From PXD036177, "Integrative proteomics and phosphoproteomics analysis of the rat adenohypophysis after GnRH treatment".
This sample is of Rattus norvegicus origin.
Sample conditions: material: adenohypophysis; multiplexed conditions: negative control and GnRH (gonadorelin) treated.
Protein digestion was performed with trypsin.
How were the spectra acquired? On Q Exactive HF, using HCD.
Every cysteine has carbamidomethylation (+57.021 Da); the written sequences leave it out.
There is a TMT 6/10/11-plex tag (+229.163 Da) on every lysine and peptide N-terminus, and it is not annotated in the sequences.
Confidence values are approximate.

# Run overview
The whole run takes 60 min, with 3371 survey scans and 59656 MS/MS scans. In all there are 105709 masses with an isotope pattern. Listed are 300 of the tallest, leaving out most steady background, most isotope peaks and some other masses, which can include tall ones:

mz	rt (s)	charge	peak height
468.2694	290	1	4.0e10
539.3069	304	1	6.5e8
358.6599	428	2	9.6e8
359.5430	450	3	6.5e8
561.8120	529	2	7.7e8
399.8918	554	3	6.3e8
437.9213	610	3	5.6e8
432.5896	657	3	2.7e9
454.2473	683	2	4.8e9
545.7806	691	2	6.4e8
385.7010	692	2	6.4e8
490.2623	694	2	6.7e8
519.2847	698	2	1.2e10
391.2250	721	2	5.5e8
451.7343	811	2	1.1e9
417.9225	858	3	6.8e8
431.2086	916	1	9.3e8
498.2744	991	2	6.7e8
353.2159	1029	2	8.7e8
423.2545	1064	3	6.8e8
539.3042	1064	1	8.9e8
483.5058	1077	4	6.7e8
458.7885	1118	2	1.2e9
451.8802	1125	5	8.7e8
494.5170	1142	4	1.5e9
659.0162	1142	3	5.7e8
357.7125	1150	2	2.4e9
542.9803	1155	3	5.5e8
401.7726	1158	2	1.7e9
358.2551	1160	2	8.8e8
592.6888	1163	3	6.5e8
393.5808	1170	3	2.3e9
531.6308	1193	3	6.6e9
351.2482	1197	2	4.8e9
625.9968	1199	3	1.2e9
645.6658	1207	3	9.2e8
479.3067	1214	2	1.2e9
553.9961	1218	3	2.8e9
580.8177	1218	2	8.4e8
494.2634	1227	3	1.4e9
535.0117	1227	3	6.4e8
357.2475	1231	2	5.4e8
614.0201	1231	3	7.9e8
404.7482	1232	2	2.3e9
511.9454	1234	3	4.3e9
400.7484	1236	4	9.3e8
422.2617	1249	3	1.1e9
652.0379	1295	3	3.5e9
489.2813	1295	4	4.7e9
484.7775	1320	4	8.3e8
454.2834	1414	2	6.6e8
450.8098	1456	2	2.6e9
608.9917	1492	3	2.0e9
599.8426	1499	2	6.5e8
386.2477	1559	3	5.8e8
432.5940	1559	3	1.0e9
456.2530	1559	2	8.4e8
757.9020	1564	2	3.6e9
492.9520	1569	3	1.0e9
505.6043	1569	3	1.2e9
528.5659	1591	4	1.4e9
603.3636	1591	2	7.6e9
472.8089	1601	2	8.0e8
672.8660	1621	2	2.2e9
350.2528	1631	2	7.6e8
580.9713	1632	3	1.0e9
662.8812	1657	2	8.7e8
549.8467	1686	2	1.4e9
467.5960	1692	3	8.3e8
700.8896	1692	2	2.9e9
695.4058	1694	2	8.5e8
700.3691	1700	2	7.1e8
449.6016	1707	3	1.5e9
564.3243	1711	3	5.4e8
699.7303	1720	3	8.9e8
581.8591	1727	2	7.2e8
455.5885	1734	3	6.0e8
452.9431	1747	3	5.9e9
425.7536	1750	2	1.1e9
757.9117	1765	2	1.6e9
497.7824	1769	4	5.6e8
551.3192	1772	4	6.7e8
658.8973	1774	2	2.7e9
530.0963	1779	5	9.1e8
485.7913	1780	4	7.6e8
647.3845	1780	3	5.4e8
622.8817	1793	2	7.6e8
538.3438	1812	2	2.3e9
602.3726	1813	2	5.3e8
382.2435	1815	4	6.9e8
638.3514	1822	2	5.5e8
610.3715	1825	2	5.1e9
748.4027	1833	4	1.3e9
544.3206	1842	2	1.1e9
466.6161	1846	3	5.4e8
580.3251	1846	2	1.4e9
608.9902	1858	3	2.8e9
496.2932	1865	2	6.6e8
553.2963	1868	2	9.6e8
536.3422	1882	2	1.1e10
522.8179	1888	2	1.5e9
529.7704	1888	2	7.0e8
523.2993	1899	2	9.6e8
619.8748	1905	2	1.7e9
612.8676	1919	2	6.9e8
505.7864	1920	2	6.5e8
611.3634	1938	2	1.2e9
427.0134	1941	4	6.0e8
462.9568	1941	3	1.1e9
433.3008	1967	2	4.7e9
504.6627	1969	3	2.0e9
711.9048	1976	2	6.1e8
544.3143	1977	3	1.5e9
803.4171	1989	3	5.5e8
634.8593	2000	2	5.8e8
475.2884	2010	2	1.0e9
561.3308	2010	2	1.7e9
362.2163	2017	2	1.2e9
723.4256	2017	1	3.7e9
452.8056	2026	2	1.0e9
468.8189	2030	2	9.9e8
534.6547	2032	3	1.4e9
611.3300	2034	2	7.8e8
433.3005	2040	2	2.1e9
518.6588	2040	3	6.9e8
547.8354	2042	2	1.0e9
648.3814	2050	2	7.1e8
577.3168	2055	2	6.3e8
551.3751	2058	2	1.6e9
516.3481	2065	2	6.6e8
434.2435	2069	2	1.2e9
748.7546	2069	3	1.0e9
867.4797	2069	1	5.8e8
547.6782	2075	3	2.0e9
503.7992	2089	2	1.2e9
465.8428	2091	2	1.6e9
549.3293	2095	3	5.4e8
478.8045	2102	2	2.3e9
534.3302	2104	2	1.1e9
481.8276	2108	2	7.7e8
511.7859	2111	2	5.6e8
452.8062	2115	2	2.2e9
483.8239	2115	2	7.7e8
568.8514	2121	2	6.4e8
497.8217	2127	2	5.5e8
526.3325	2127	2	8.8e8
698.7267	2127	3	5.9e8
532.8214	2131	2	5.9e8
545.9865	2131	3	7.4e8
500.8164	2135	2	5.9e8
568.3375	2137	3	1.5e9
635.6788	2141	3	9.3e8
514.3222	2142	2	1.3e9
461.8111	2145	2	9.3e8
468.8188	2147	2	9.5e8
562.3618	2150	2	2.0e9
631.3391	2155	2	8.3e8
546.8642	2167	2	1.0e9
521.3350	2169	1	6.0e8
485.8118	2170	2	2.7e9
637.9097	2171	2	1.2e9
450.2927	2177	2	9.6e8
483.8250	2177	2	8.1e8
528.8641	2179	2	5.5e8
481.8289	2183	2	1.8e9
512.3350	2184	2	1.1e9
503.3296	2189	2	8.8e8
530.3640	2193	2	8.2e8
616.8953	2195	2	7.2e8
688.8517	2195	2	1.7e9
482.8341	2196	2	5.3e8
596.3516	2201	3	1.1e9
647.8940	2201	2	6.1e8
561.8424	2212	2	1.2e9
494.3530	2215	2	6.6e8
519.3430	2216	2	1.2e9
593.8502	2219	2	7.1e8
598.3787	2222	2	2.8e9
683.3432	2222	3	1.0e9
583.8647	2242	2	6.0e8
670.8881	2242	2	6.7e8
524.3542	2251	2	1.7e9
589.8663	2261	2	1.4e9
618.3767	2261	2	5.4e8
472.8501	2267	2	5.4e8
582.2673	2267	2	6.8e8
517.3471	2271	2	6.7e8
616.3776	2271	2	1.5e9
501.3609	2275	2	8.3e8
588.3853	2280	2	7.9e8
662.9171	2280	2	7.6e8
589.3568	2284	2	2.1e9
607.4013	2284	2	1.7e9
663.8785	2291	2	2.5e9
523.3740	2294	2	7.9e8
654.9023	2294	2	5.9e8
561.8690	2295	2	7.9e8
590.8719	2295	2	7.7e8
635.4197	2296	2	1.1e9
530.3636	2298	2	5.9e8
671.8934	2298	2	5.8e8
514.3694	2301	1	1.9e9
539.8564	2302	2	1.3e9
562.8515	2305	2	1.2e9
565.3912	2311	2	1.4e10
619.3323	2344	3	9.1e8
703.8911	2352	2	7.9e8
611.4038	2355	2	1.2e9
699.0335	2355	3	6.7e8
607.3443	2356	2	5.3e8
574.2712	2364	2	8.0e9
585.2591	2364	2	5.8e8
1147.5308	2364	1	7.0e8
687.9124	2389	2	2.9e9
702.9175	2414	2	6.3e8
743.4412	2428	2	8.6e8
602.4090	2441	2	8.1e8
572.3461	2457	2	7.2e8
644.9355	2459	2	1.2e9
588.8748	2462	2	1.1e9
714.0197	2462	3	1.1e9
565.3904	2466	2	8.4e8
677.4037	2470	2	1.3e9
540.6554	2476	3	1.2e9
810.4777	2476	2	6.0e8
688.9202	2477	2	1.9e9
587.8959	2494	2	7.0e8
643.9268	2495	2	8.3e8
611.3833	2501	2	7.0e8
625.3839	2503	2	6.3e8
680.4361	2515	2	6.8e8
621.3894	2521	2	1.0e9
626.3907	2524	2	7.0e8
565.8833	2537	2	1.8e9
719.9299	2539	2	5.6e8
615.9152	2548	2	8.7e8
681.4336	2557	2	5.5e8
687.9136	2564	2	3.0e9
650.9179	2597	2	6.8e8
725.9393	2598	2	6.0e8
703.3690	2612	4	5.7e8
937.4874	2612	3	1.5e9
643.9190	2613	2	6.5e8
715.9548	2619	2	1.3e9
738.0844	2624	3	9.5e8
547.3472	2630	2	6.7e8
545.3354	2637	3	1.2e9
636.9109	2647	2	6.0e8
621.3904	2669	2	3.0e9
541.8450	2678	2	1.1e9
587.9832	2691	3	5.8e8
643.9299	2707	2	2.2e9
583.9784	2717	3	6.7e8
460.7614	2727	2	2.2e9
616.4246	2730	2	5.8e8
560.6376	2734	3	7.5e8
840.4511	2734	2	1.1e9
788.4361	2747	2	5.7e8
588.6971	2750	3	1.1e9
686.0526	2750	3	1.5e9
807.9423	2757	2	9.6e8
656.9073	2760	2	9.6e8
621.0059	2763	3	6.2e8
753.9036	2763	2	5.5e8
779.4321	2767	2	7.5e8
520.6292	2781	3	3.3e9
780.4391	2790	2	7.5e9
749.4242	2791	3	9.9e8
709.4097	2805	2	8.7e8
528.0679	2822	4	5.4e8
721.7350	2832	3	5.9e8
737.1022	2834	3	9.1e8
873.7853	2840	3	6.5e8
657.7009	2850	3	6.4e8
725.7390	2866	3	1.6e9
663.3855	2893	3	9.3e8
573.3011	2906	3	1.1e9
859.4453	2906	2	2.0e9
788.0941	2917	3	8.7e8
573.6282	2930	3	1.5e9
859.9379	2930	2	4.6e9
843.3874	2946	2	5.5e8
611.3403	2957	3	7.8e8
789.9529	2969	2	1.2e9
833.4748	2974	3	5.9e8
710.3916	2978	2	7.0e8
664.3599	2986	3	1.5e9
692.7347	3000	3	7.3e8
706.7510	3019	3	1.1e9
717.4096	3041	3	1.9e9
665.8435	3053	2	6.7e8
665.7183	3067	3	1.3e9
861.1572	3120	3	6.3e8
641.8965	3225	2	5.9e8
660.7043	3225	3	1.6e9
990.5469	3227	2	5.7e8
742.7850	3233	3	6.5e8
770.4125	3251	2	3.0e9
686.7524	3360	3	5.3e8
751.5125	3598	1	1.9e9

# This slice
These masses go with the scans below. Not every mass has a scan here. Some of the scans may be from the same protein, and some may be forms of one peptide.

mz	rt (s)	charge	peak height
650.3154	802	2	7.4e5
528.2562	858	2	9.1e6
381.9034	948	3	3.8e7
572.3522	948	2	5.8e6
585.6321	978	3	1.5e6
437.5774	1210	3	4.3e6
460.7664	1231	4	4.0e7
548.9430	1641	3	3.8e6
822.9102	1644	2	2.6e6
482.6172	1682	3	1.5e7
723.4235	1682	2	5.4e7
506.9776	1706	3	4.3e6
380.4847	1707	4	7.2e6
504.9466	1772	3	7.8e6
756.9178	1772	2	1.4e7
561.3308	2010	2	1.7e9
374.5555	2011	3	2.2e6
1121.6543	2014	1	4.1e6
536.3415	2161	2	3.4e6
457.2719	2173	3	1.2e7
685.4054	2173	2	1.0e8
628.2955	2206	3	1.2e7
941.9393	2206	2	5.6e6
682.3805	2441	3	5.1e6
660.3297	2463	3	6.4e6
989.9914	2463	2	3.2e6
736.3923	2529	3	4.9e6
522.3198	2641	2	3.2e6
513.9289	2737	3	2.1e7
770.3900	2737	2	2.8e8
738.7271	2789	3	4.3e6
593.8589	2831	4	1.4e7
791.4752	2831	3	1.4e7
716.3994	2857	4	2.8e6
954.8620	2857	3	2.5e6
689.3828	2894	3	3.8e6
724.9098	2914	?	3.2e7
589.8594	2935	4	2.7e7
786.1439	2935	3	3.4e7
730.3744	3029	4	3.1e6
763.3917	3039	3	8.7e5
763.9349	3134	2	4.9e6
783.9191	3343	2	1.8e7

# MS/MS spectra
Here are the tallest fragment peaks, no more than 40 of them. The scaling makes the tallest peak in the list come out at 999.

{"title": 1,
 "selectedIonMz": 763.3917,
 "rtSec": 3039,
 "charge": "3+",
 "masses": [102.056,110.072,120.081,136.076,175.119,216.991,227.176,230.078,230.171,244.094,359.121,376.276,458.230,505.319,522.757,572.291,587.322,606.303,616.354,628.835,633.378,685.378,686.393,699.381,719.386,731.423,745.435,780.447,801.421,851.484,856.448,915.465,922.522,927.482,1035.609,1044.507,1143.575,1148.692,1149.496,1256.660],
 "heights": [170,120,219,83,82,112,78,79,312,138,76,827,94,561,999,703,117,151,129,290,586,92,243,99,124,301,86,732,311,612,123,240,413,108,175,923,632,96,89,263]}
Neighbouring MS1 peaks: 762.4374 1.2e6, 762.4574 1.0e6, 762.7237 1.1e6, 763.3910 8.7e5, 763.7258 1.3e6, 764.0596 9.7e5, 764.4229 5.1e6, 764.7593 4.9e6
Top candidate: MASLEDASDVLAHIGTCLR
Estimated confidence: 0.90
From: Capping protein regulator and myosin 1 linker 1 (Carmil1, A0A8I6A2B1)
Ion assignments:
102.056  imm(E)
110.072  imm(H)
175.119  y1
230.171  intact tag
606.303  y5
719.386  y6
856.448  y7
927.482  y8

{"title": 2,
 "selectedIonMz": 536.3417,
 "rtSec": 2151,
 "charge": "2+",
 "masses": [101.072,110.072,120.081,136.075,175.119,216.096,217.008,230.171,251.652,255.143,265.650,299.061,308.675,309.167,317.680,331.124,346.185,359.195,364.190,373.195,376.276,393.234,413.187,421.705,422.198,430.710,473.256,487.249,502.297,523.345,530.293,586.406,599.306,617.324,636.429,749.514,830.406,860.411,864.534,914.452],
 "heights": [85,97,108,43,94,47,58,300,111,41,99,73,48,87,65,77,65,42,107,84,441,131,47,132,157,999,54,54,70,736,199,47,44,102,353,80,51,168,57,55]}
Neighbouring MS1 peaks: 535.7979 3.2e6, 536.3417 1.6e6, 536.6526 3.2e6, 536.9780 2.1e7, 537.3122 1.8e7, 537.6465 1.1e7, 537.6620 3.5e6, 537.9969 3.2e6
Top candidate: none found
A peptide near this m/z would explain some peaks: YHSQDLLFK, 3+, precursor 536.98. Ions: y1 376.276, y2 523.345, b2 530.293, b3 617.324, y3 636.429, y4 749.514, b5 860.411, y5 864.534

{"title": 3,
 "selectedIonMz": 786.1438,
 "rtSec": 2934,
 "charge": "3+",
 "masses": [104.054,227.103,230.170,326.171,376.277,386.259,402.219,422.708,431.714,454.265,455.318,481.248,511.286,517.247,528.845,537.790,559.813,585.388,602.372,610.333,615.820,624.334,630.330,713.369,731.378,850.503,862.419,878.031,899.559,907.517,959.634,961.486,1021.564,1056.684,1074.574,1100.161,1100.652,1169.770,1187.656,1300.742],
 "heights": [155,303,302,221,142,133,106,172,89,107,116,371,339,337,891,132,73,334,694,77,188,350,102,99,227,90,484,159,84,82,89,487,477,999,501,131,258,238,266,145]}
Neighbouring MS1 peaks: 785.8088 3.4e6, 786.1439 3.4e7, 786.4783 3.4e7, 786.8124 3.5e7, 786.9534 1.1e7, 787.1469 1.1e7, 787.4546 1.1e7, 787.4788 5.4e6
Top candidate: GDDITMVLILPKPEK
Estimated confidence: 0.99
From: Antithrombin-III (rCG_45963, A6ID68)
Ion assignments:
104.054  imm(M)
227.103  int. PE
230.170  intact tag
376.277  y1
402.219  b2
455.318  int. PK
517.247  b3
528.845  y5++
585.388  y6++
602.372  y3
630.330  b4
713.369  b5-H2O
731.378  b5
862.419  b6
878.031  b12++
959.634  y4
961.486  b7
1056.684  y5
1074.574  b8
1169.770  y6
1187.656  b9
1300.742  b10

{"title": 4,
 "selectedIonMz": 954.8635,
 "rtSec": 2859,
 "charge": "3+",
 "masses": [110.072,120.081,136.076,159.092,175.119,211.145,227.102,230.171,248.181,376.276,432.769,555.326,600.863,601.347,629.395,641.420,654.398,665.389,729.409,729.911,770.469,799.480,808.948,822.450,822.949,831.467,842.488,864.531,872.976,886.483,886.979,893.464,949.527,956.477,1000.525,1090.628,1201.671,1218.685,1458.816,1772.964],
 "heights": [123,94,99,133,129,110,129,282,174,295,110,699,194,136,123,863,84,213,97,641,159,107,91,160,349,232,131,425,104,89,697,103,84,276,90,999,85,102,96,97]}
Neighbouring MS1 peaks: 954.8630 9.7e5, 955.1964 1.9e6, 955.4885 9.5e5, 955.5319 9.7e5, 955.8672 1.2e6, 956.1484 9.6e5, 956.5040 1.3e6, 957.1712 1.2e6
Top candidate: EKEELIEEWQPEPLVPPVSR
Estimated confidence: 0.90
From: Serine palmitoyltransferase 1 (Sptlc1, D4A2H2)
Ion assignments:
159.092  imm(W)
175.119  y1
211.145  int. PL
227.102  int. PE
230.171  intact tag
432.769  y8++
555.326  y5
600.863  b6++
654.398  y6
665.389  b7++
729.911  b8++
822.949  b9++
864.531  y8
886.979  b10++
1000.525  y17-H2O++
1090.628  y10
1201.671  y11-NH3
1218.685  y11
1458.816  b8
1772.964  b10

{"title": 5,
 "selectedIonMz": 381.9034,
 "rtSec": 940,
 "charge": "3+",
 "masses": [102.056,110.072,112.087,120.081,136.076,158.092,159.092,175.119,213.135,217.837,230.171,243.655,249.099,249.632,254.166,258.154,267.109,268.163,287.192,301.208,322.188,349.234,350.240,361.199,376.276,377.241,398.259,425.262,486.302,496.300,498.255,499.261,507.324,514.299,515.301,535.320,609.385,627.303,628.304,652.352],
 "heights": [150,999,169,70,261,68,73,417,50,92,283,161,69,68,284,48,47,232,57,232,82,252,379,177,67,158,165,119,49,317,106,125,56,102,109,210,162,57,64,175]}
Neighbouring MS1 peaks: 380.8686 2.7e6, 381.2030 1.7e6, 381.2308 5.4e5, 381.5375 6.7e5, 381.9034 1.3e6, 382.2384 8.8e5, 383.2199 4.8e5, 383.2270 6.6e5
Top candidate: APHLAHLR
Estimated confidence: 0.99
From: Acetyl-CoA acetyltransferase, cytosolic (Acat2, Q5XI22)
Ion assignments:
110.072  imm(H)
112.087  imm(R-NH3)
158.092  y1-NH3
175.119  y1
213.135  y3++
230.171  intact tag
268.163  b3++
301.208  b1
322.188  int. HLA
398.259  b2
425.262  y3
496.300  y4
507.324  a3
535.320  b3
609.385  y5

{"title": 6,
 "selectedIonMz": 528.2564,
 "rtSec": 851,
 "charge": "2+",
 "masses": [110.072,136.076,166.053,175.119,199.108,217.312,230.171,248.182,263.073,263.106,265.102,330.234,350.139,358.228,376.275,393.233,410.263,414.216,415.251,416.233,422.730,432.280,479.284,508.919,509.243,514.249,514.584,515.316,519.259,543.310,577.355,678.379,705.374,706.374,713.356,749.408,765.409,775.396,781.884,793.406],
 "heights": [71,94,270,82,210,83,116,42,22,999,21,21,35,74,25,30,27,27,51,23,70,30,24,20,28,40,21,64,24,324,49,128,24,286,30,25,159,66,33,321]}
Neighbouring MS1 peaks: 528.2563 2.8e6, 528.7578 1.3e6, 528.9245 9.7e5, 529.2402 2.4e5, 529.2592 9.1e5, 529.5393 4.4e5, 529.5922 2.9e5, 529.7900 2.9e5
Top candidate: QGQYSPM[Oxidation]
Estimated confidence: 0.95
From: ATP synthase F(1) complex subunit alpha, mitochondrial (Atp5f1a, P15999)
Ion assignments:
136.076  imm(Y)
166.053  y1
199.108  y2-CH4SO
230.171  intact tag
263.106  y2
330.234  a1
350.139  y3
358.228  b1
415.251  b2
515.316  a3
543.310  b3
678.379  a4
706.374  b4
765.409  a5
775.396  b5-H2O
793.406  b5

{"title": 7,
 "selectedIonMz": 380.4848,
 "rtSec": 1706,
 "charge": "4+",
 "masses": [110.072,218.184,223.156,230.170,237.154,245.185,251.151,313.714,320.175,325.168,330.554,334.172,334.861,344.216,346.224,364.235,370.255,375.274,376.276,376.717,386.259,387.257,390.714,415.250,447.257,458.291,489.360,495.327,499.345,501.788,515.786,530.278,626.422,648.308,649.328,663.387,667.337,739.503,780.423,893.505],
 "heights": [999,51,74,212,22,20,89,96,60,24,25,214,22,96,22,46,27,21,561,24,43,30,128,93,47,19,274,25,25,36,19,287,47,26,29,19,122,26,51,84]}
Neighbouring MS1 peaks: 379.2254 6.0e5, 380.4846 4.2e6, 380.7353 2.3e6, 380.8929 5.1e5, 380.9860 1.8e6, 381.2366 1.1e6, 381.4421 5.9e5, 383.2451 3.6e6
Top candidate: NADHLLHLK
Estimated confidence: 0.99
From: U3 small nucleolar RNA-associated protein 4 homolog (Utp4, Q5I0C9)
Ion assignments:
110.072  imm(H)
223.156  int. HL-CO
230.170  intact tag
245.185  y2++
251.151  int. HL
313.714  y3++
325.168  b4-H2O++
330.554  y6+++
334.172  b4++
344.216  b1
364.235  int. HLL
370.255  y4++
376.276  y1
387.257  a2
390.714  b5++
415.250  b2
447.257  b6++
489.360  y2
495.327  y6++
515.786  b7++
530.278  b3
626.422  y3
649.328  b4-H2O
667.337  b4
739.503  y4
780.423  b5
893.505  b6

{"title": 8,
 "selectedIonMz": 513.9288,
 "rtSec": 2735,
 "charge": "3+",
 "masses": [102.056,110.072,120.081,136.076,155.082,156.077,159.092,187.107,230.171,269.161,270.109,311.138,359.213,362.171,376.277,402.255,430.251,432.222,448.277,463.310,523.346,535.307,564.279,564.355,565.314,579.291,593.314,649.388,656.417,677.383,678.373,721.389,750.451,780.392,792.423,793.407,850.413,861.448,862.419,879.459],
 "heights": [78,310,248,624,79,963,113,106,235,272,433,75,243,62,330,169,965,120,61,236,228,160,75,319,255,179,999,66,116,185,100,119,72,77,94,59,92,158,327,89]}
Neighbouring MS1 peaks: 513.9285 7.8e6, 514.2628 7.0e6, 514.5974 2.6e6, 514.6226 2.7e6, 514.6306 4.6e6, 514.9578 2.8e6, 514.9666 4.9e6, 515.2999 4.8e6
Top candidate: EAYPGDVFYLH
Estimated confidence: 0.99
From: ATP synthase F(1) complex subunit alpha, mitochondrial (Atp5f1a, P15999)
Ion assignments:
102.056  imm(E)
110.072  imm(H)
120.081  imm(F)
136.076  imm(Y)
155.082  int. PG
156.077  y1
230.171  intact tag
269.161  y2
270.109  int. PGD
311.138  int. FY
359.213  b1
362.171  int. DVF
402.255  a2
430.251  b2
432.222  y3
565.314  a3
579.291  y4
593.314  b3
850.413  y7
862.419  b6

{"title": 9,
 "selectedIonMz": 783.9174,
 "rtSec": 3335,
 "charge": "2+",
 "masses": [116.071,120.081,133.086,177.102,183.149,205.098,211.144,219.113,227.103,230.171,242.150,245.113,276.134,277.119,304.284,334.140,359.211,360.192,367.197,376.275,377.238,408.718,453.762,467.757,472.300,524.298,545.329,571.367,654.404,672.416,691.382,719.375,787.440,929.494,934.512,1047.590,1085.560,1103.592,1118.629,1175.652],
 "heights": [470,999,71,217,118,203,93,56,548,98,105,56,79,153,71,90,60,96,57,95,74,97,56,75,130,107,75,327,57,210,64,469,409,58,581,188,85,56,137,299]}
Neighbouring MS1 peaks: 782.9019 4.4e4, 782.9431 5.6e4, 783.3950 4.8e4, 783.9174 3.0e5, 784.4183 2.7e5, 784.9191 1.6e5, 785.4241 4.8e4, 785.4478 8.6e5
Top candidate: EIVTN[Deamidated]FLAGFEP
Estimated confidence: 0.99
From: ATP synthase F(1) complex subunit alpha, mitochondrial (Atp5f1a, P15999)
Ion assignments:
116.071  y1
120.081  imm(F)
177.102  int. GF-CO
205.098  int. GF
227.103  y2-H2O
230.171  intact tag
242.150  int. LAG
245.113  y2
276.134  int. AGF
277.119  int. FE
334.140  int. GFE
359.211  b1
472.300  b2
571.367  b3
654.404  b4-H2O
672.416  b4
787.440  b5
934.512  b6
1047.590  b7
1118.629  b8
1175.652  b9

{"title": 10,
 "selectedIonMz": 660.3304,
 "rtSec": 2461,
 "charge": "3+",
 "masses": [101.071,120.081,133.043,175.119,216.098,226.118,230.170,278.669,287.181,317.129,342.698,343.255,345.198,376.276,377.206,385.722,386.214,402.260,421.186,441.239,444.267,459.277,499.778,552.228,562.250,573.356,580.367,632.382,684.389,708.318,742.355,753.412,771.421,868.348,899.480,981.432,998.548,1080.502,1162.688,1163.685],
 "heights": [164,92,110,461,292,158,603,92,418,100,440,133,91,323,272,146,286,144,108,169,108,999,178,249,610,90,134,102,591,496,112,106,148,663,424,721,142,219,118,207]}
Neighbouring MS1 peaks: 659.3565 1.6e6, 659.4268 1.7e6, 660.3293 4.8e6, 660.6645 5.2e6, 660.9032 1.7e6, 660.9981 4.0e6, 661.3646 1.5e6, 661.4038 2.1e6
Top candidate: TAGPQSQVLCGVMMDR
Estimated confidence: 0.99
From: Alpha-adducin (Add1, Q63028)
Ion assignments:
101.071  imm(Q)
133.043  imm(C(cam))
175.119  y1
216.098  int. QS
226.118  int. PQ
230.170  intact tag
317.129  int. CGV
402.260  b2
421.186  y3
459.277  b3
552.228  y4
684.389  b5
708.318  y6
753.412  b6-H2O
771.421  b6
868.348  y7
899.480  b7
981.432  y8
998.548  b8
1080.502  y9

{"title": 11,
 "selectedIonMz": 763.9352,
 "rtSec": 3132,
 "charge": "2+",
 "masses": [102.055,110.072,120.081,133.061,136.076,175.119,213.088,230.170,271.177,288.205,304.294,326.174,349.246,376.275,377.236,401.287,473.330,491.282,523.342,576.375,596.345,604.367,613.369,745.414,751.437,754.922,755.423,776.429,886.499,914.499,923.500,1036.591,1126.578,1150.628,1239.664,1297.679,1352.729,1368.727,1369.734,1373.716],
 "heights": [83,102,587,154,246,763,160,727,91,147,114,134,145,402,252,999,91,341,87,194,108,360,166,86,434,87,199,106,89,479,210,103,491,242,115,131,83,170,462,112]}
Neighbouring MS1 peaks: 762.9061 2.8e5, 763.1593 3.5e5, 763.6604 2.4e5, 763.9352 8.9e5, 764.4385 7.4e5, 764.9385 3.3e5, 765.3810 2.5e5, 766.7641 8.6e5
Top candidate: FNIFYPDLIR
Estimated confidence: 0.99
From: Splicing factor Cactin (Cactin, B2GUU0)
Ion assignments:
120.081  imm(F)
136.076  imm(Y)
175.119  y1
213.088  int. PD
230.170  intact tag
271.177  y2-NH3
288.205  y2
326.174  int. PDL
349.246  a1
377.236  b1
401.287  y3
491.282  b2
576.375  a3
596.345  y5-NH3
604.367  b3
613.369  y5
751.437  b4
754.922  parent-H2O++
755.423  parent-NH3++
776.429  y6
886.499  a5
914.499  b5
923.500  y7
1036.591  y8
1126.578  b7
1150.628  y9
1239.664  b8

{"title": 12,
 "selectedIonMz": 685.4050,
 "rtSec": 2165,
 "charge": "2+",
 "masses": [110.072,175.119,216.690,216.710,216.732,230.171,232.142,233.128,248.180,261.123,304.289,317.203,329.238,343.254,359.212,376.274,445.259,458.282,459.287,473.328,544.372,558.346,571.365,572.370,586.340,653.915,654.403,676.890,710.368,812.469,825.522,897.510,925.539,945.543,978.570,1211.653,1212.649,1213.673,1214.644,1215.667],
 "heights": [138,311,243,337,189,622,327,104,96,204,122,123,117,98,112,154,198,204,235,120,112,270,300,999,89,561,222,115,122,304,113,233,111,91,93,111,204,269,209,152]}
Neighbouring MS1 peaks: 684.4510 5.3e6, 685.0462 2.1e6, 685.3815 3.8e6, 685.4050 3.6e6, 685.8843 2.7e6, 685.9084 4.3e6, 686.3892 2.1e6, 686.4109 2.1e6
Top candidate: SQLPGIIAEGR
Estimated confidence: 0.98
From: Antithrombin-III (rCG_45963, A6ID68)
Ion assignments:
175.119  y1
230.171  intact tag
232.142  y2
317.203  b1
445.259  b2
558.346  b3
676.890  parent-NH3++
812.469  y8
925.539  y9

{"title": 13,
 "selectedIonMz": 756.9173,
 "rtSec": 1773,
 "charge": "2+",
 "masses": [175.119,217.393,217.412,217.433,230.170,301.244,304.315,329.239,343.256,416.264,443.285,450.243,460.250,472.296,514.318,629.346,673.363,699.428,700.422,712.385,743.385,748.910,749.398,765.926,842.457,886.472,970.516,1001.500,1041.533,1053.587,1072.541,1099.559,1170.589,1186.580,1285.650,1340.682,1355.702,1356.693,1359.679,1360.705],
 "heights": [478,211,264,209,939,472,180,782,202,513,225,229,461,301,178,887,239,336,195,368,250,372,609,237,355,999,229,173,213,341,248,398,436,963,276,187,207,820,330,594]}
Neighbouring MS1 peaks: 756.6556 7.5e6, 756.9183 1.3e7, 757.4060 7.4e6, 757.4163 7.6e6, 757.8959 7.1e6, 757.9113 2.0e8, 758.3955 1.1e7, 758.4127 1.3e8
Top candidate: LEGGLPQEPTSR
Estimated confidence: 0.90
From: Alpha-adducin (Add1, Q63028)
Ion assignments:
175.119  y1
230.170  intact tag
343.256  b1
460.250  y4
472.296  b2
699.428  b5
1041.533  y10
1053.587  b8
1170.589  y11
Looks chimeric with: VNADNVGAEALGR, 2+, precursor 757.91. Ions: y4 416.264, b2 443.285, b3 514.318, b4 629.346, y7 673.363, b5 743.385, b6 842.457, y9 886.472, b8 970.516, y10 1001.500, y11 1072.541, b9 1099.559, y12 1186.580

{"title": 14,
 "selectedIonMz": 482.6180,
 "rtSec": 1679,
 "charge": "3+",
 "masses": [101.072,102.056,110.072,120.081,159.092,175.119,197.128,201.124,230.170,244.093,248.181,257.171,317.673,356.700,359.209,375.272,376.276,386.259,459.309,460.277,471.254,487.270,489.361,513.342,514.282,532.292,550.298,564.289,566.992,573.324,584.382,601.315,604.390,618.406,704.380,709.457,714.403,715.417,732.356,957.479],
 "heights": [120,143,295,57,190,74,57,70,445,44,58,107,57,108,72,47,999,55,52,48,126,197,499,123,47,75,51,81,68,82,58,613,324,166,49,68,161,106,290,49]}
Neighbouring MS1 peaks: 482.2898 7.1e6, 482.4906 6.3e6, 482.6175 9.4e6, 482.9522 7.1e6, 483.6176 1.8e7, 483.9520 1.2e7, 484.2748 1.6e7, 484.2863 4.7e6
Top candidate: EQNLQDIK
Estimated confidence: 0.99
From: Alpha-adducin (Add1, Q63028)
Ion assignments:
101.072  imm(Q)
102.056  imm(E)
230.170  intact tag
244.093  int. QD
359.209  b1
376.276  y1
487.270  b2
489.361  y2
573.324  a3
601.315  b3
604.390  y3
714.403  b4
715.417  y4-NH3
957.479  b6

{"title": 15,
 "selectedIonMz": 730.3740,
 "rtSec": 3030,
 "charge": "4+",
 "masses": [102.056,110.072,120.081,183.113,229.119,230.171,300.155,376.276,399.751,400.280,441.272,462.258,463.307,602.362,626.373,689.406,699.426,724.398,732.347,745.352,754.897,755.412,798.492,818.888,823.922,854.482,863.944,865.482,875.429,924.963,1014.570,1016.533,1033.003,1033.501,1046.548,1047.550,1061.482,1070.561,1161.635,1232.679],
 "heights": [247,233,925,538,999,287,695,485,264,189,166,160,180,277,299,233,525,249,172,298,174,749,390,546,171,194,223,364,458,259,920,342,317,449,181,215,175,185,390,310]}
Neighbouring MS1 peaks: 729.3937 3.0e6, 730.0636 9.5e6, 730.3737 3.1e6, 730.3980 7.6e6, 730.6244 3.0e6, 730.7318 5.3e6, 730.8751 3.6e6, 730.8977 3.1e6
Top candidate: unknown

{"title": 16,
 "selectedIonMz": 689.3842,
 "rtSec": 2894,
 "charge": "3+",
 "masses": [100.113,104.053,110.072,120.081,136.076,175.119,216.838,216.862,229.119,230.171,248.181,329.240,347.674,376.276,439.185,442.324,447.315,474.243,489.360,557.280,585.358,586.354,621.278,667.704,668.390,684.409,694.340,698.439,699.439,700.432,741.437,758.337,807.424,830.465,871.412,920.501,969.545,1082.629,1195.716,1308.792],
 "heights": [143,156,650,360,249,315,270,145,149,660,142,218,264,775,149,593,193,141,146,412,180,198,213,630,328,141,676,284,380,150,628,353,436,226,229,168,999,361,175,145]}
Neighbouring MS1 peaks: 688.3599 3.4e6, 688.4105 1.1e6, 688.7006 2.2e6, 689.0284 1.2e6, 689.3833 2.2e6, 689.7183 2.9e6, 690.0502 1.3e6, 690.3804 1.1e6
Top candidate: VLPSDLDLLLHM[Oxidation]NNAR
Estimated confidence: 0.99
From: Protein THEM6 (Them6, Q5XIE1)
Ion assignments:
104.053  imm(M)
110.072  imm(H)
175.119  y1
230.171  intact tag
329.240  b1
442.324  b2
474.243  y4
557.280  y5-CH4SO
621.278  y5
694.340  y6-CH4SO
741.437  b5
758.337  y6
807.424  y7-CH4SO
871.412  y7
969.545  b7
1082.629  b8
1195.716  b9
1308.792  b10

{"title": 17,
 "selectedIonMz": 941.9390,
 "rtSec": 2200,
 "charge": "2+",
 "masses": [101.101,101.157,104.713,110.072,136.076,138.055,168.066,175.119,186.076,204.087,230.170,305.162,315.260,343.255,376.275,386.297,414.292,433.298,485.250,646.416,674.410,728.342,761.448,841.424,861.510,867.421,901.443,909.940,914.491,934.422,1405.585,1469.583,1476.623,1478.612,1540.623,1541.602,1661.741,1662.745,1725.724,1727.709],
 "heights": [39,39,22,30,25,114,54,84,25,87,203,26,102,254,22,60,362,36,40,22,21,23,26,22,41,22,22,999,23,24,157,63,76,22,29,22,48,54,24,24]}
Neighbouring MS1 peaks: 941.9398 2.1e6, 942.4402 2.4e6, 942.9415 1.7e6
Top candidate: LAPYSGCSM[Oxidation]GEYFR
Estimated confidence: 0.90
From: ATP synthase F(1) complex subunit alpha, mitochondrial (Atp5f1a, P15999)
Ion assignments:
136.076  imm(Y)
175.119  y1
230.170  intact tag
305.162  y2-NH3
315.260  a1
343.255  b1
386.297  a2
414.292  b2
485.250  y3
646.416  a4
674.410  b4
761.448  b5
909.940  parent-CH4SO++
1405.585  y12-CH4SO
1469.583  y12
1476.623  y13-CH4SO
1540.623  y13

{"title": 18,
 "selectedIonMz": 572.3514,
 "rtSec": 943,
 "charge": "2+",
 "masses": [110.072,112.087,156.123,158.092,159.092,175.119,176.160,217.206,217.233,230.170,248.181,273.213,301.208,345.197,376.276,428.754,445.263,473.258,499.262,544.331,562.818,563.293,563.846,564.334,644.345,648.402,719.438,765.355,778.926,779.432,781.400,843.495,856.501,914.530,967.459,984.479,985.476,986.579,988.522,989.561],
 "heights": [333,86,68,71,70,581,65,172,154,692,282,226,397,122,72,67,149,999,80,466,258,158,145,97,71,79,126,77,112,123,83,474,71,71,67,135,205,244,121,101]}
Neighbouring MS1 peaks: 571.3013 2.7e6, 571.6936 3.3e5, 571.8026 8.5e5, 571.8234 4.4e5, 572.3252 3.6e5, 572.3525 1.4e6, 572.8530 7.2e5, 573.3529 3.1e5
Top candidate: APHLAHLR
Estimated confidence: 0.99
From: Acetyl-CoA acetyltransferase, cytosolic (Acat2, Q5XI22)
Ion assignments:
110.072  imm(H)
112.087  imm(R-NH3)
158.092  y1-NH3
175.119  y1
230.170  intact tag
273.213  a1
301.208  b1
428.754  b6++
648.402  b4
719.438  b5
843.495  y7
856.501  b6

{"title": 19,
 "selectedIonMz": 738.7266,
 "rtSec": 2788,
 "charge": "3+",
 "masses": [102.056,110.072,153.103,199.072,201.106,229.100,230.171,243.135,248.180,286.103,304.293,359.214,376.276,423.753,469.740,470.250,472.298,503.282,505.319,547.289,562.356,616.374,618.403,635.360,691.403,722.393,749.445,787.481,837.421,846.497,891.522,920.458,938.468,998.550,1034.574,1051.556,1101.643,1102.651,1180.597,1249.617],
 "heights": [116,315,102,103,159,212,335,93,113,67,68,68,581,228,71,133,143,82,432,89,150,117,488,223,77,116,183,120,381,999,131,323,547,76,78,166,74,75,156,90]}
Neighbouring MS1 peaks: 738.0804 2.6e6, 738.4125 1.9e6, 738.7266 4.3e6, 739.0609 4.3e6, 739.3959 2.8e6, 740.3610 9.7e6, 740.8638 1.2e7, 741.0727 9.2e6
Top candidate: EIYSDTLESTPMLEK
Estimated confidence: 0.99
From: Inositol polyphosphate-5-phosphatase A (Inpp5a, D3ZZX1)
Ion assignments:
102.056  imm(E)
201.106  int. PM-CO
229.100  int. PM
230.171  intact tag
243.135  int. LE
359.214  b1
376.276  y1
423.753  y5++
472.298  b2
505.319  y2
618.403  y3
635.360  b3
722.393  b4
749.445  y4
837.421  b5
846.497  y5
920.458  b6-H2O
938.468  b6
1034.574  y7
1051.556  b7
1180.597  b8
1249.617  b9-H2O

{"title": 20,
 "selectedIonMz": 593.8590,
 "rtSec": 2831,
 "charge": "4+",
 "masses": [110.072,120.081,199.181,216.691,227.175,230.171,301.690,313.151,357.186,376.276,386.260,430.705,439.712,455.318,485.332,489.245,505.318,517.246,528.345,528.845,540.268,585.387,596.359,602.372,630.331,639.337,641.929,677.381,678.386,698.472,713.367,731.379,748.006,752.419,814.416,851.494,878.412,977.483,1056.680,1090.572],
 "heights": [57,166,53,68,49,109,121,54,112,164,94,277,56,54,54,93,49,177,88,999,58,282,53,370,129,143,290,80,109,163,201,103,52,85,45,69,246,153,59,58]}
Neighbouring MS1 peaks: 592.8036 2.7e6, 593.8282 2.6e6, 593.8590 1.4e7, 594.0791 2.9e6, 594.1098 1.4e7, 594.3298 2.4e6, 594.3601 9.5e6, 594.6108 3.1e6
Relative to scan 3, this peptide measures about 16.00 Da heavier. Shared peaks include scan 3's b3, b4, b5, y1, y3, y5, y5++ and y6++. Shifted by that mass: that scan's b6 to 878.412, b7 to 977.483, b8 to 1090.572.
Top candidate: GDDITM[Oxidation]VLILPKPEK
Estimated confidence: 0.99
From: Antithrombin-III (rCG_45963, A6ID68)
Ion assignments:
199.181  int. LI-CO
227.175  int. LI
230.171  intact tag
301.690  y3++
376.276  y1
455.318  int. PK
505.318  y2
517.246  b3
528.845  y5++
585.387  y6++
602.372  y3
630.331  b4
641.929  y7++
698.472  y8++
713.367  b5-H2O
731.379  b5
748.006  y9++
814.416  b6-CH4SO
878.412  b6
977.483  b7
1056.680  y5
1090.572  b8

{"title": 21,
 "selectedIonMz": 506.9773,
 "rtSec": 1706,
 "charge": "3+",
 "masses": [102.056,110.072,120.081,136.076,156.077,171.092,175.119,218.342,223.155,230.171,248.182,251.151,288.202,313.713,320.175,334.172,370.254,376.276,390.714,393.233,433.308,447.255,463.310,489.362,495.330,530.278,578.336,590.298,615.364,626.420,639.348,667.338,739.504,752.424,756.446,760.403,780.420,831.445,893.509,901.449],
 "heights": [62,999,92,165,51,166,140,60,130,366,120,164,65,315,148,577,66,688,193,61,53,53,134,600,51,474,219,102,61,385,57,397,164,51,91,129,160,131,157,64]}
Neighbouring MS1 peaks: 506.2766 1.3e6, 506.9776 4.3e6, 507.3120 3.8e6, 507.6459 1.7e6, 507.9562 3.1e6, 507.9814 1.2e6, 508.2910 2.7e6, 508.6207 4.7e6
Same neutral mass as scan 7, at another charge and at about the same time. Shared peaks include scan 7's b6++, y1, y2, y3, y3++, y4, y4++ and y6++.
Top candidate: NADHLLHLK
Estimated confidence: 0.99
From: U3 small nucleolar RNA-associated protein 4 homolog (Utp4, Q5I0C9)
Ion assignments:
110.072  imm(H)
223.155  int. HL-CO
230.171  intact tag
251.151  int. HL
313.713  y3++
334.172  b4++
370.254  y4++
376.276  y1
390.714  b5++
447.255  b6++
489.362  y2
495.330  y6++
530.278  b3
626.420  y3
667.338  b4
739.504  y4
752.424  a5
780.420  b5
893.509  b6

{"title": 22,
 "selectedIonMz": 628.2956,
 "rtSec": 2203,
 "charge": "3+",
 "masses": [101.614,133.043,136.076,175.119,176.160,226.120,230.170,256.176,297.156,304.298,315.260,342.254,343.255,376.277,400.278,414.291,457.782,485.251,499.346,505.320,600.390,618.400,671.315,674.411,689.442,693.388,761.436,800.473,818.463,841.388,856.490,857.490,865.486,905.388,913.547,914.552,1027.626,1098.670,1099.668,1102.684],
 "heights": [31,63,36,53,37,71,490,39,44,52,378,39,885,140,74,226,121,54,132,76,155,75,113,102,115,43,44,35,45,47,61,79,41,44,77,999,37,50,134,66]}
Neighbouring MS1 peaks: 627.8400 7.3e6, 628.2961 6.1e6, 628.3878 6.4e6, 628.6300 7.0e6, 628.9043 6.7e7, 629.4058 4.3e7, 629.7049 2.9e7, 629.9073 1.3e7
Same neutral mass as scan 17, at another charge and at about the same time. The peaks in common include scan 17's b1, b2, b4, b5, y1 and y3.
Top candidate: LAPYSGCSM[Oxidation]GEYFR
Estimated confidence: 0.99
From: ATP synthase F(1) complex subunit alpha, mitochondrial (Atp5f1a, P15999)
Ion assignments:
133.043  imm(C(cam))
136.076  imm(Y)
175.119  y1
230.170  intact tag
315.260  a1
343.255  b1
414.291  b2
485.251  y3
671.315  y5
674.411  b4
761.436  b5
818.463  b6
841.388  y7-CH4SO
905.388  y7

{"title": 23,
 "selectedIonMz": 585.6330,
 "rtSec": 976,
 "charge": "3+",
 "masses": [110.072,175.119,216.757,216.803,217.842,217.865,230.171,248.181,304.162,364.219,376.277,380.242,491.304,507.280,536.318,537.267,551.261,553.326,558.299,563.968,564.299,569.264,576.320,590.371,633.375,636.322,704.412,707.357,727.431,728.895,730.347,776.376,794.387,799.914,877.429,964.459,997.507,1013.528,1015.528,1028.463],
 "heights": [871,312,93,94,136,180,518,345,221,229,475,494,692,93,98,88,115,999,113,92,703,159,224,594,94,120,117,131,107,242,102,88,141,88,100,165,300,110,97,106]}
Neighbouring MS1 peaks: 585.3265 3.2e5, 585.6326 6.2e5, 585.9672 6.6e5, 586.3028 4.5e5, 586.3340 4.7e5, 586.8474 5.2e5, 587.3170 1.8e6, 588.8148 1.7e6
Top candidate: NYEASM[Oxidation]SHVDK
Estimated confidence: 0.99
From: Inositol polyphosphate-5-phosphatase A (Inpp5a, D3ZZX1)
Ion assignments:
110.072  imm(H)
230.171  intact tag
364.219  y4++
376.277  y1
491.304  y2
507.280  b2
564.299  parent-CH4SO+++
590.371  y3
636.322  b3
707.357  b4
727.431  y4
776.376  b5-H2O
794.387  b5
877.429  b6-CH4SO
964.459  b7-CH4SO
1028.463  b7

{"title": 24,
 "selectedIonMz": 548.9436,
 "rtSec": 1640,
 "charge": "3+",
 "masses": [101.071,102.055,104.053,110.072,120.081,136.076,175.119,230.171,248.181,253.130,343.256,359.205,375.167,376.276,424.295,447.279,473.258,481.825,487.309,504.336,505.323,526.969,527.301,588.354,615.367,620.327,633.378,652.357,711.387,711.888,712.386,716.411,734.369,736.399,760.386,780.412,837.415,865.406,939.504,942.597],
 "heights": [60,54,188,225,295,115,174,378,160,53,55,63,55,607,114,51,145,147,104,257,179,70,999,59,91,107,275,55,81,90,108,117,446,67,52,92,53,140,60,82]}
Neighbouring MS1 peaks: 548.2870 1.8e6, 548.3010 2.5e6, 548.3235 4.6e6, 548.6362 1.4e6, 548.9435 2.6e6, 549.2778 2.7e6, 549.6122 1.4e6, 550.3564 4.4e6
Top candidate: QDFNMM[Oxidation]EQK
Estimated confidence: 0.98
From: Alpha-adducin (Add1, Q63028)
Ion assignments:
101.071  imm(Q)
102.055  imm(E)
104.053  imm(M)
120.081  imm(F)
230.171  intact tag
376.276  y1
473.258  b2
487.309  y2-NH3
504.336  y2
615.367  y3-H2O
620.327  b3
633.378  y3
716.411  y4-CH4SO
734.369  b4
780.412  y4
837.415  a5
865.406  b5

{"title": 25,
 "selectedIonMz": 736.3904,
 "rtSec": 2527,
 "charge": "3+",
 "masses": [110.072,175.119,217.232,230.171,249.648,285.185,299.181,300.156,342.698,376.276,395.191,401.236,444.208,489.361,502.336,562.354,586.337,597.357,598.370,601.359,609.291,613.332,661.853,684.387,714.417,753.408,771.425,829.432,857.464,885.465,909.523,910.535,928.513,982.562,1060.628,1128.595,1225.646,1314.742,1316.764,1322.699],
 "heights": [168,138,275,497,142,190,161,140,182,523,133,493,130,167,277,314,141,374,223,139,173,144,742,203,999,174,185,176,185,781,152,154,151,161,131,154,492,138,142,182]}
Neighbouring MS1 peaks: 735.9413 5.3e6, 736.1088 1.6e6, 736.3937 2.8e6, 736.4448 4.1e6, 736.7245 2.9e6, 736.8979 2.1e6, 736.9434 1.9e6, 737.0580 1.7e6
Top candidate: GNPVSSNPPAEVDPDTILR
Estimated confidence: 0.99
From: Polymerase delta-interacting protein 3 (Poldip3, A6HT83)
Ion assignments:
175.119  y1
230.171  intact tag
300.156  int. AEV
395.191  int. PPAE
401.236  b2
502.336  y4
597.357  b4
609.291  int. PPAEVD
613.332  y11++
661.853  y12++
684.387  b5
714.417  y6
753.408  b6-H2O
771.425  b6
885.465  b7
928.513  y8
1128.595  y10
1225.646  y11
1322.699  y12

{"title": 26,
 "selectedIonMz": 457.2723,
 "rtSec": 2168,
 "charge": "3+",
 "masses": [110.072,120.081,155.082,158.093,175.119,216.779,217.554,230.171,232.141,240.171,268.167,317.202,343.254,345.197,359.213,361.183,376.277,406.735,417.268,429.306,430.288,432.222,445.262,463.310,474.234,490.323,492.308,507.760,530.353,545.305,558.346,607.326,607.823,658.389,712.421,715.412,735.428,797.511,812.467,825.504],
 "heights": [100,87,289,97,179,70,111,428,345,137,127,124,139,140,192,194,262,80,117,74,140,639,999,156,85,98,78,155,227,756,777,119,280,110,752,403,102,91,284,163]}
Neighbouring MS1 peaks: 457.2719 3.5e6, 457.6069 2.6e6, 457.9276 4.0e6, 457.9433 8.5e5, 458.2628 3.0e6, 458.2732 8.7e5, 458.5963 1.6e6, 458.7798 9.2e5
Same neutral mass as scan 12, in a different charge state and at about the same time. Shared peaks include that scan's b1, b2, b3, y1, y2 and y8.
Top candidate: SQLPGIIAEGR
Estimated confidence: 0.99
From: Antithrombin-III (rCG_45963, A6ID68)
Ion assignments:
155.082  int. PG
158.093  y1-NH3
175.119  y1
230.171  intact tag
232.141  y2
268.167  int. LPG
317.202  b1
361.183  y3
406.735  y8++
417.268  a2
432.222  y4
445.262  b2
530.353  a3
545.305  y5
558.346  b3
658.389  y6
712.421  b5
715.412  y7
797.511  a6
812.467  y8
825.504  b6

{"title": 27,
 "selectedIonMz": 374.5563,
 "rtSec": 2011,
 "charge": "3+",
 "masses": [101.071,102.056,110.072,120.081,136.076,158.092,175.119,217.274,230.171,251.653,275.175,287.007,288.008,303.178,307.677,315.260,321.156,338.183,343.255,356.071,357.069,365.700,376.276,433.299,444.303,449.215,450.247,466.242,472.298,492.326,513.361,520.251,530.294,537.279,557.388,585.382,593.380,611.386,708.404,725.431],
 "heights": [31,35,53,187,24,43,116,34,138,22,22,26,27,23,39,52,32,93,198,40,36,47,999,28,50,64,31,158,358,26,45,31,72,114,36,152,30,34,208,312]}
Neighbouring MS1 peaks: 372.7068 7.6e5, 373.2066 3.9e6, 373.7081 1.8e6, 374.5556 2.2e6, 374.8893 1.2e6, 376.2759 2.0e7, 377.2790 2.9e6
Top candidate: LELAQYR
Estimated confidence: 0.99
From: ATP synthase F(1) complex subunit alpha, mitochondrial (Atp5f1a, P15999)
Ion assignments:
101.071  imm(Q)
102.056  imm(E)
136.076  imm(Y)
158.092  y1-NH3
175.119  y1
230.171  intact tag
315.260  a1
321.156  y2-NH3
338.183  y2
343.255  b1
444.303  a2
449.215  y3-NH3
466.242  y3
472.298  b2
520.251  y4-NH3
537.279  y4
557.388  a3
585.382  b3

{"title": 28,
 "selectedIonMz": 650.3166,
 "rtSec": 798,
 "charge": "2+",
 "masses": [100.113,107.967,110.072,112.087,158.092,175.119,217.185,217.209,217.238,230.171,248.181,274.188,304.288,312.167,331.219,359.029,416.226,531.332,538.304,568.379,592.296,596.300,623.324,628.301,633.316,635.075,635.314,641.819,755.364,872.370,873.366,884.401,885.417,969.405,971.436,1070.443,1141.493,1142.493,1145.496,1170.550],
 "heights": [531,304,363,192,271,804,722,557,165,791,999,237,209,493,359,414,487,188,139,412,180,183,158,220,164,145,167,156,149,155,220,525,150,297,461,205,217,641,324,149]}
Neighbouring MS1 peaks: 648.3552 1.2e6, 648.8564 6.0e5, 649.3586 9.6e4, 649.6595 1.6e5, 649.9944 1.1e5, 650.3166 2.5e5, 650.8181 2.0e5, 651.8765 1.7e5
Top candidate: TCTYESPGR
Estimated confidence: 0.99
From: KIAA1328 homolog (Kiaa1328, A0A8I6G470)
Ion assignments:
112.087  imm(R-NH3)
158.092  y1-NH3
175.119  y1
230.171  intact tag
312.167  y3-NH3
331.219  b1
416.226  y4
592.296  b3
755.364  b4
884.401  b5
969.405  y8
971.436  b6

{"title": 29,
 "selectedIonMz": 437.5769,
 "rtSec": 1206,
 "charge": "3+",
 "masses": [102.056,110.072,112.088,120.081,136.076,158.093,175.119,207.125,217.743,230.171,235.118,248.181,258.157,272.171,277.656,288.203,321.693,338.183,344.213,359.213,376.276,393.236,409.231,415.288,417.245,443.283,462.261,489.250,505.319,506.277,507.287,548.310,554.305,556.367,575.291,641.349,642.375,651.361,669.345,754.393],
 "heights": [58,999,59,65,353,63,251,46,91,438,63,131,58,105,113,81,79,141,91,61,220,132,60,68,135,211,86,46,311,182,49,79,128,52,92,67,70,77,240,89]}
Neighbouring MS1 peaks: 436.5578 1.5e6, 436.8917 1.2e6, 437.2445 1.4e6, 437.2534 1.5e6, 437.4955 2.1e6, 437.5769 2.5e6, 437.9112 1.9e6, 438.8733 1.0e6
Top candidate: MTVNNLHPR
Estimated confidence: 0.90
From: Polymerase delta-interacting protein 3 (Poldip3, A6HT83)
Ion assignments:
110.072  imm(H)
112.088  imm(R-NH3)
158.093  y1-NH3
175.119  y1
230.171  intact tag
272.171  y2
409.231  y3
462.261  b2
Looks chimeric with: DETYKPHLER, 4+, precursor 437.25. Ions: y3 417.245, y4 554.305, b3 575.291, y5 651.361

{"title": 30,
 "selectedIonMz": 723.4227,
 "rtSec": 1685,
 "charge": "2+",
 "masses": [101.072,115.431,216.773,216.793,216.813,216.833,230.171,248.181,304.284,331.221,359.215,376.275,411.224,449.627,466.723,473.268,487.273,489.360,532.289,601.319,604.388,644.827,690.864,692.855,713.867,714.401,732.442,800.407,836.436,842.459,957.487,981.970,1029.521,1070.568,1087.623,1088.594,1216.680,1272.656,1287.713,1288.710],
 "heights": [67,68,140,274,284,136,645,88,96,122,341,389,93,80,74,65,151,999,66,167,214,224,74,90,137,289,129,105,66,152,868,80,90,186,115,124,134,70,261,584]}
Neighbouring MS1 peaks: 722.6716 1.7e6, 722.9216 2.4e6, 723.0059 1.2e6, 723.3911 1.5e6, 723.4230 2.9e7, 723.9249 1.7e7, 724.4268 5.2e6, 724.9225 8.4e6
Same neutral mass as scan 14, in a different charge state and at about the same time. The peaks in common include that scan's b1, b2, b3, b4, b6, y1, y2 and y3.
Top candidate: EQNLQDIK
Estimated confidence: 0.99
From: Alpha-adducin (Add1, Q63028)
Ion assignments:
101.072  imm(Q)
230.171  intact tag
331.221  a1
359.215  b1
376.275  y1
487.273  b2
489.360  y2
601.319  b3
604.388  y3
714.401  b4
732.442  y4
842.459  b5
957.487  b6
1070.568  b7
1087.623  y7

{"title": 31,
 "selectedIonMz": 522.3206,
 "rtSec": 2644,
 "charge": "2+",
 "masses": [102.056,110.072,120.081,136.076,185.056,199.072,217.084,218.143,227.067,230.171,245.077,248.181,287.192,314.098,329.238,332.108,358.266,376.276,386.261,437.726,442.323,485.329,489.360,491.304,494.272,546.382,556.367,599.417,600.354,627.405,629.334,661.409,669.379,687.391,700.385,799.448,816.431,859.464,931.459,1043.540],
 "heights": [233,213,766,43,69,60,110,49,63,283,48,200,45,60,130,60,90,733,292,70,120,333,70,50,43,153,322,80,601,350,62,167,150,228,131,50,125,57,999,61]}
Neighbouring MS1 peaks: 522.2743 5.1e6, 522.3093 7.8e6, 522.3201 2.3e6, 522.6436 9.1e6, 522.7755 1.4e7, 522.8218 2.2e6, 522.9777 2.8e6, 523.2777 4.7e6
Top candidate: EAAQAVLL
Estimated confidence: 0.90
From: Serine palmitoyltransferase 1 (Sptlc1, D4A2H2)
Ion assignments:
102.056  imm(E)
230.171  intact tag
629.334  b4
700.385  b5
799.448  b6

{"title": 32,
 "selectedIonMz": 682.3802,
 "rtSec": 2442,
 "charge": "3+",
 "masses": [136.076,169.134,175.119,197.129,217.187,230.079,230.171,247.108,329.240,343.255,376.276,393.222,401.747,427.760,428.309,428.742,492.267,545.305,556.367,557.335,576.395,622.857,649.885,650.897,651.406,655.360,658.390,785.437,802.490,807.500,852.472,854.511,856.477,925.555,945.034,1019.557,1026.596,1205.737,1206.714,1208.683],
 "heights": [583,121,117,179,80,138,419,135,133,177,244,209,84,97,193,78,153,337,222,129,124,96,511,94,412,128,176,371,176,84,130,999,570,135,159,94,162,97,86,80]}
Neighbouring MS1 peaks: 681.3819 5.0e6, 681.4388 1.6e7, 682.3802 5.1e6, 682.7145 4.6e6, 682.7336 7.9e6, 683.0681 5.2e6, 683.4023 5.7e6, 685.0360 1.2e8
Top candidate: VVQNDAYTAPVLPSSVR
Estimated confidence: 0.99
From: Polymerase delta-interacting protein 3 (Poldip3, A6HT83)
Ion assignments:
136.076  imm(Y)
169.134  int. PV-CO
175.119  y1
197.129  int. PV
230.079  int. ND
230.171  intact tag
329.240  b1
427.760  y8++
428.309  b2
545.305  y5
556.367  b3
658.390  y6
785.437  b5
854.511  y8
856.477  b6
925.555  y9
1026.596  y10

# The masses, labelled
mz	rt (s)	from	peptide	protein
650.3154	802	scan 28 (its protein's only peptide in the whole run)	TCTYESPGR	KIAA1328 homolog (A0A8I6G470) (rests on one peptide)
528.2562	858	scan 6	QGQYSPM[Oxidation]	Atp5f1a
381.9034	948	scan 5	APHLAHLR	Acat2
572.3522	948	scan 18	APHLAHLR	Acat2
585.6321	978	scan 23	NYEASM[Oxidation]SHVDK	Inpp5a
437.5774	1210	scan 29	MTVNNLHPR	Poldip3
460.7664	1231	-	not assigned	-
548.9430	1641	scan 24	QDFNMM[Oxidation]EQK	Add1
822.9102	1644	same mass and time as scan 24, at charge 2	QDFNMM[Oxidation]EQK	Add1
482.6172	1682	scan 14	EQNLQDIK	Add1
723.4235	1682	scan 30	EQNLQDIK	Add1
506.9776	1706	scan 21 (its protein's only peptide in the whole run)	NADHLLHLK	Utp4 (rests on one peptide)
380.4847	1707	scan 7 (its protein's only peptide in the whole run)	NADHLLHLK	Utp4 (rests on one peptide)
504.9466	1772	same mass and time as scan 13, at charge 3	LEGGLPQEPTSR	Add1
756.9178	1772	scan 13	LEGGLPQEPTSR	Add1
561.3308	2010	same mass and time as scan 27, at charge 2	LELAQYR	Atp5f1a
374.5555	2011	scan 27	LELAQYR	Atp5f1a
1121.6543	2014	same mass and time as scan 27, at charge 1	LELAQYR	Atp5f1a
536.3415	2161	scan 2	not assigned	-
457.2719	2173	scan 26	SQLPGIIAEGR	Antithrombin-III (A6ID68)
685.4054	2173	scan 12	SQLPGIIAEGR	Antithrombin-III (A6ID68)
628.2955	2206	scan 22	LAPYSGCSM[Oxidation]GEYFR	Atp5f1a
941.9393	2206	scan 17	LAPYSGCSM[Oxidation]GEYFR	Atp5f1a
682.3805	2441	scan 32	VVQNDAYTAPVLPSSVR	Poldip3
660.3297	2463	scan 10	TAGPQSQVLCGVMMDR	Add1
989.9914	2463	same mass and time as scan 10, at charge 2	TAGPQSQVLCGVMMDR	Add1
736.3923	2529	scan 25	GNPVSSNPPAEVDPDTILR	Poldip3
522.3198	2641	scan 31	EAAQAVLL	Sptlc1
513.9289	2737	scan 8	EAYPGDVFYLH	Atp5f1a
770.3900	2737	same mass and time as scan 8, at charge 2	EAYPGDVFYLH	Atp5f1a
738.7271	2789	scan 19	EIYSDTLESTPMLEK	Inpp5a
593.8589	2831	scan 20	GDDITM[Oxidation]VLILPKPEK	Antithrombin-III (A6ID68)
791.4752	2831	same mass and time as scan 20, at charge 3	GDDITM[Oxidation]VLILPKPEK	Antithrombin-III (A6ID68)
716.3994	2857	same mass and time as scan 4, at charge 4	EKEELIEEWQPEPLVPPVSR	Sptlc1
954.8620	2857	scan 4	EKEELIEEWQPEPLVPPVSR	Sptlc1
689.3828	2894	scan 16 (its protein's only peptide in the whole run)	VLPSDLDLLLHM[Oxidation]NNAR	Them6 (rests on one peptide)
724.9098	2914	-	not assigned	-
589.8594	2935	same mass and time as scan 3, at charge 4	GDDITMVLILPKPEK	Antithrombin-III (A6ID68)
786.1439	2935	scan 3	GDDITMVLILPKPEK	Antithrombin-III (A6ID68)
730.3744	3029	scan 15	not assigned	-
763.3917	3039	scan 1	MASLEDASDVLAHIGTCLR	Carmil1
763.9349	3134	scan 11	FNIFYPDLIR	Cactin
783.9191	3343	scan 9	EIVTN[Deamidated]FLAGFEP	Atp5f1a

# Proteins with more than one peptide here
- Scans 3, 12, 20 and 26: 2 peptides of Antithrombin-III (rCG_45963, A6ID68). These scans cover residues 277-291 and 350-360 of its 433 residues.
- Scans 4 and 31: 2 peptides of Serine palmitoyltransferase 1 (Sptlc1, D4A2H2). These scans cover residues 56-75 and 466-473 of its 473 residues.
- Scans 6, 8, 9, 17, 22 and 27: 5 peptides of ATP synthase F(1) complex subunit alpha, mitochondrial (Atp5f1a, P15999). These scans cover residues 288-301, 335-345, 435-441, 473-479 and 542-553 of its 553 residues.
- Scans 10, 13, 14, 24 and 30: 4 peptides of Alpha-adducin (Add1, Q63028). These scans cover residues 47-55, 508-531 and 618-629 of its 735 residues.
- Scans 19 and 23: 2 peptides of Inositol polyphosphate-5-phosphatase A (Inpp5a, D3ZZX1). These scans cover residues 60-70 and 134-148 of its 412 residues.
- Scans 25, 29 and 32: 3 peptides of Polymerase delta-interacting protein 3 (Poldip3, A6HT83). These scans cover residues 201-217, 253-261 and 352-370 of its 391 residues.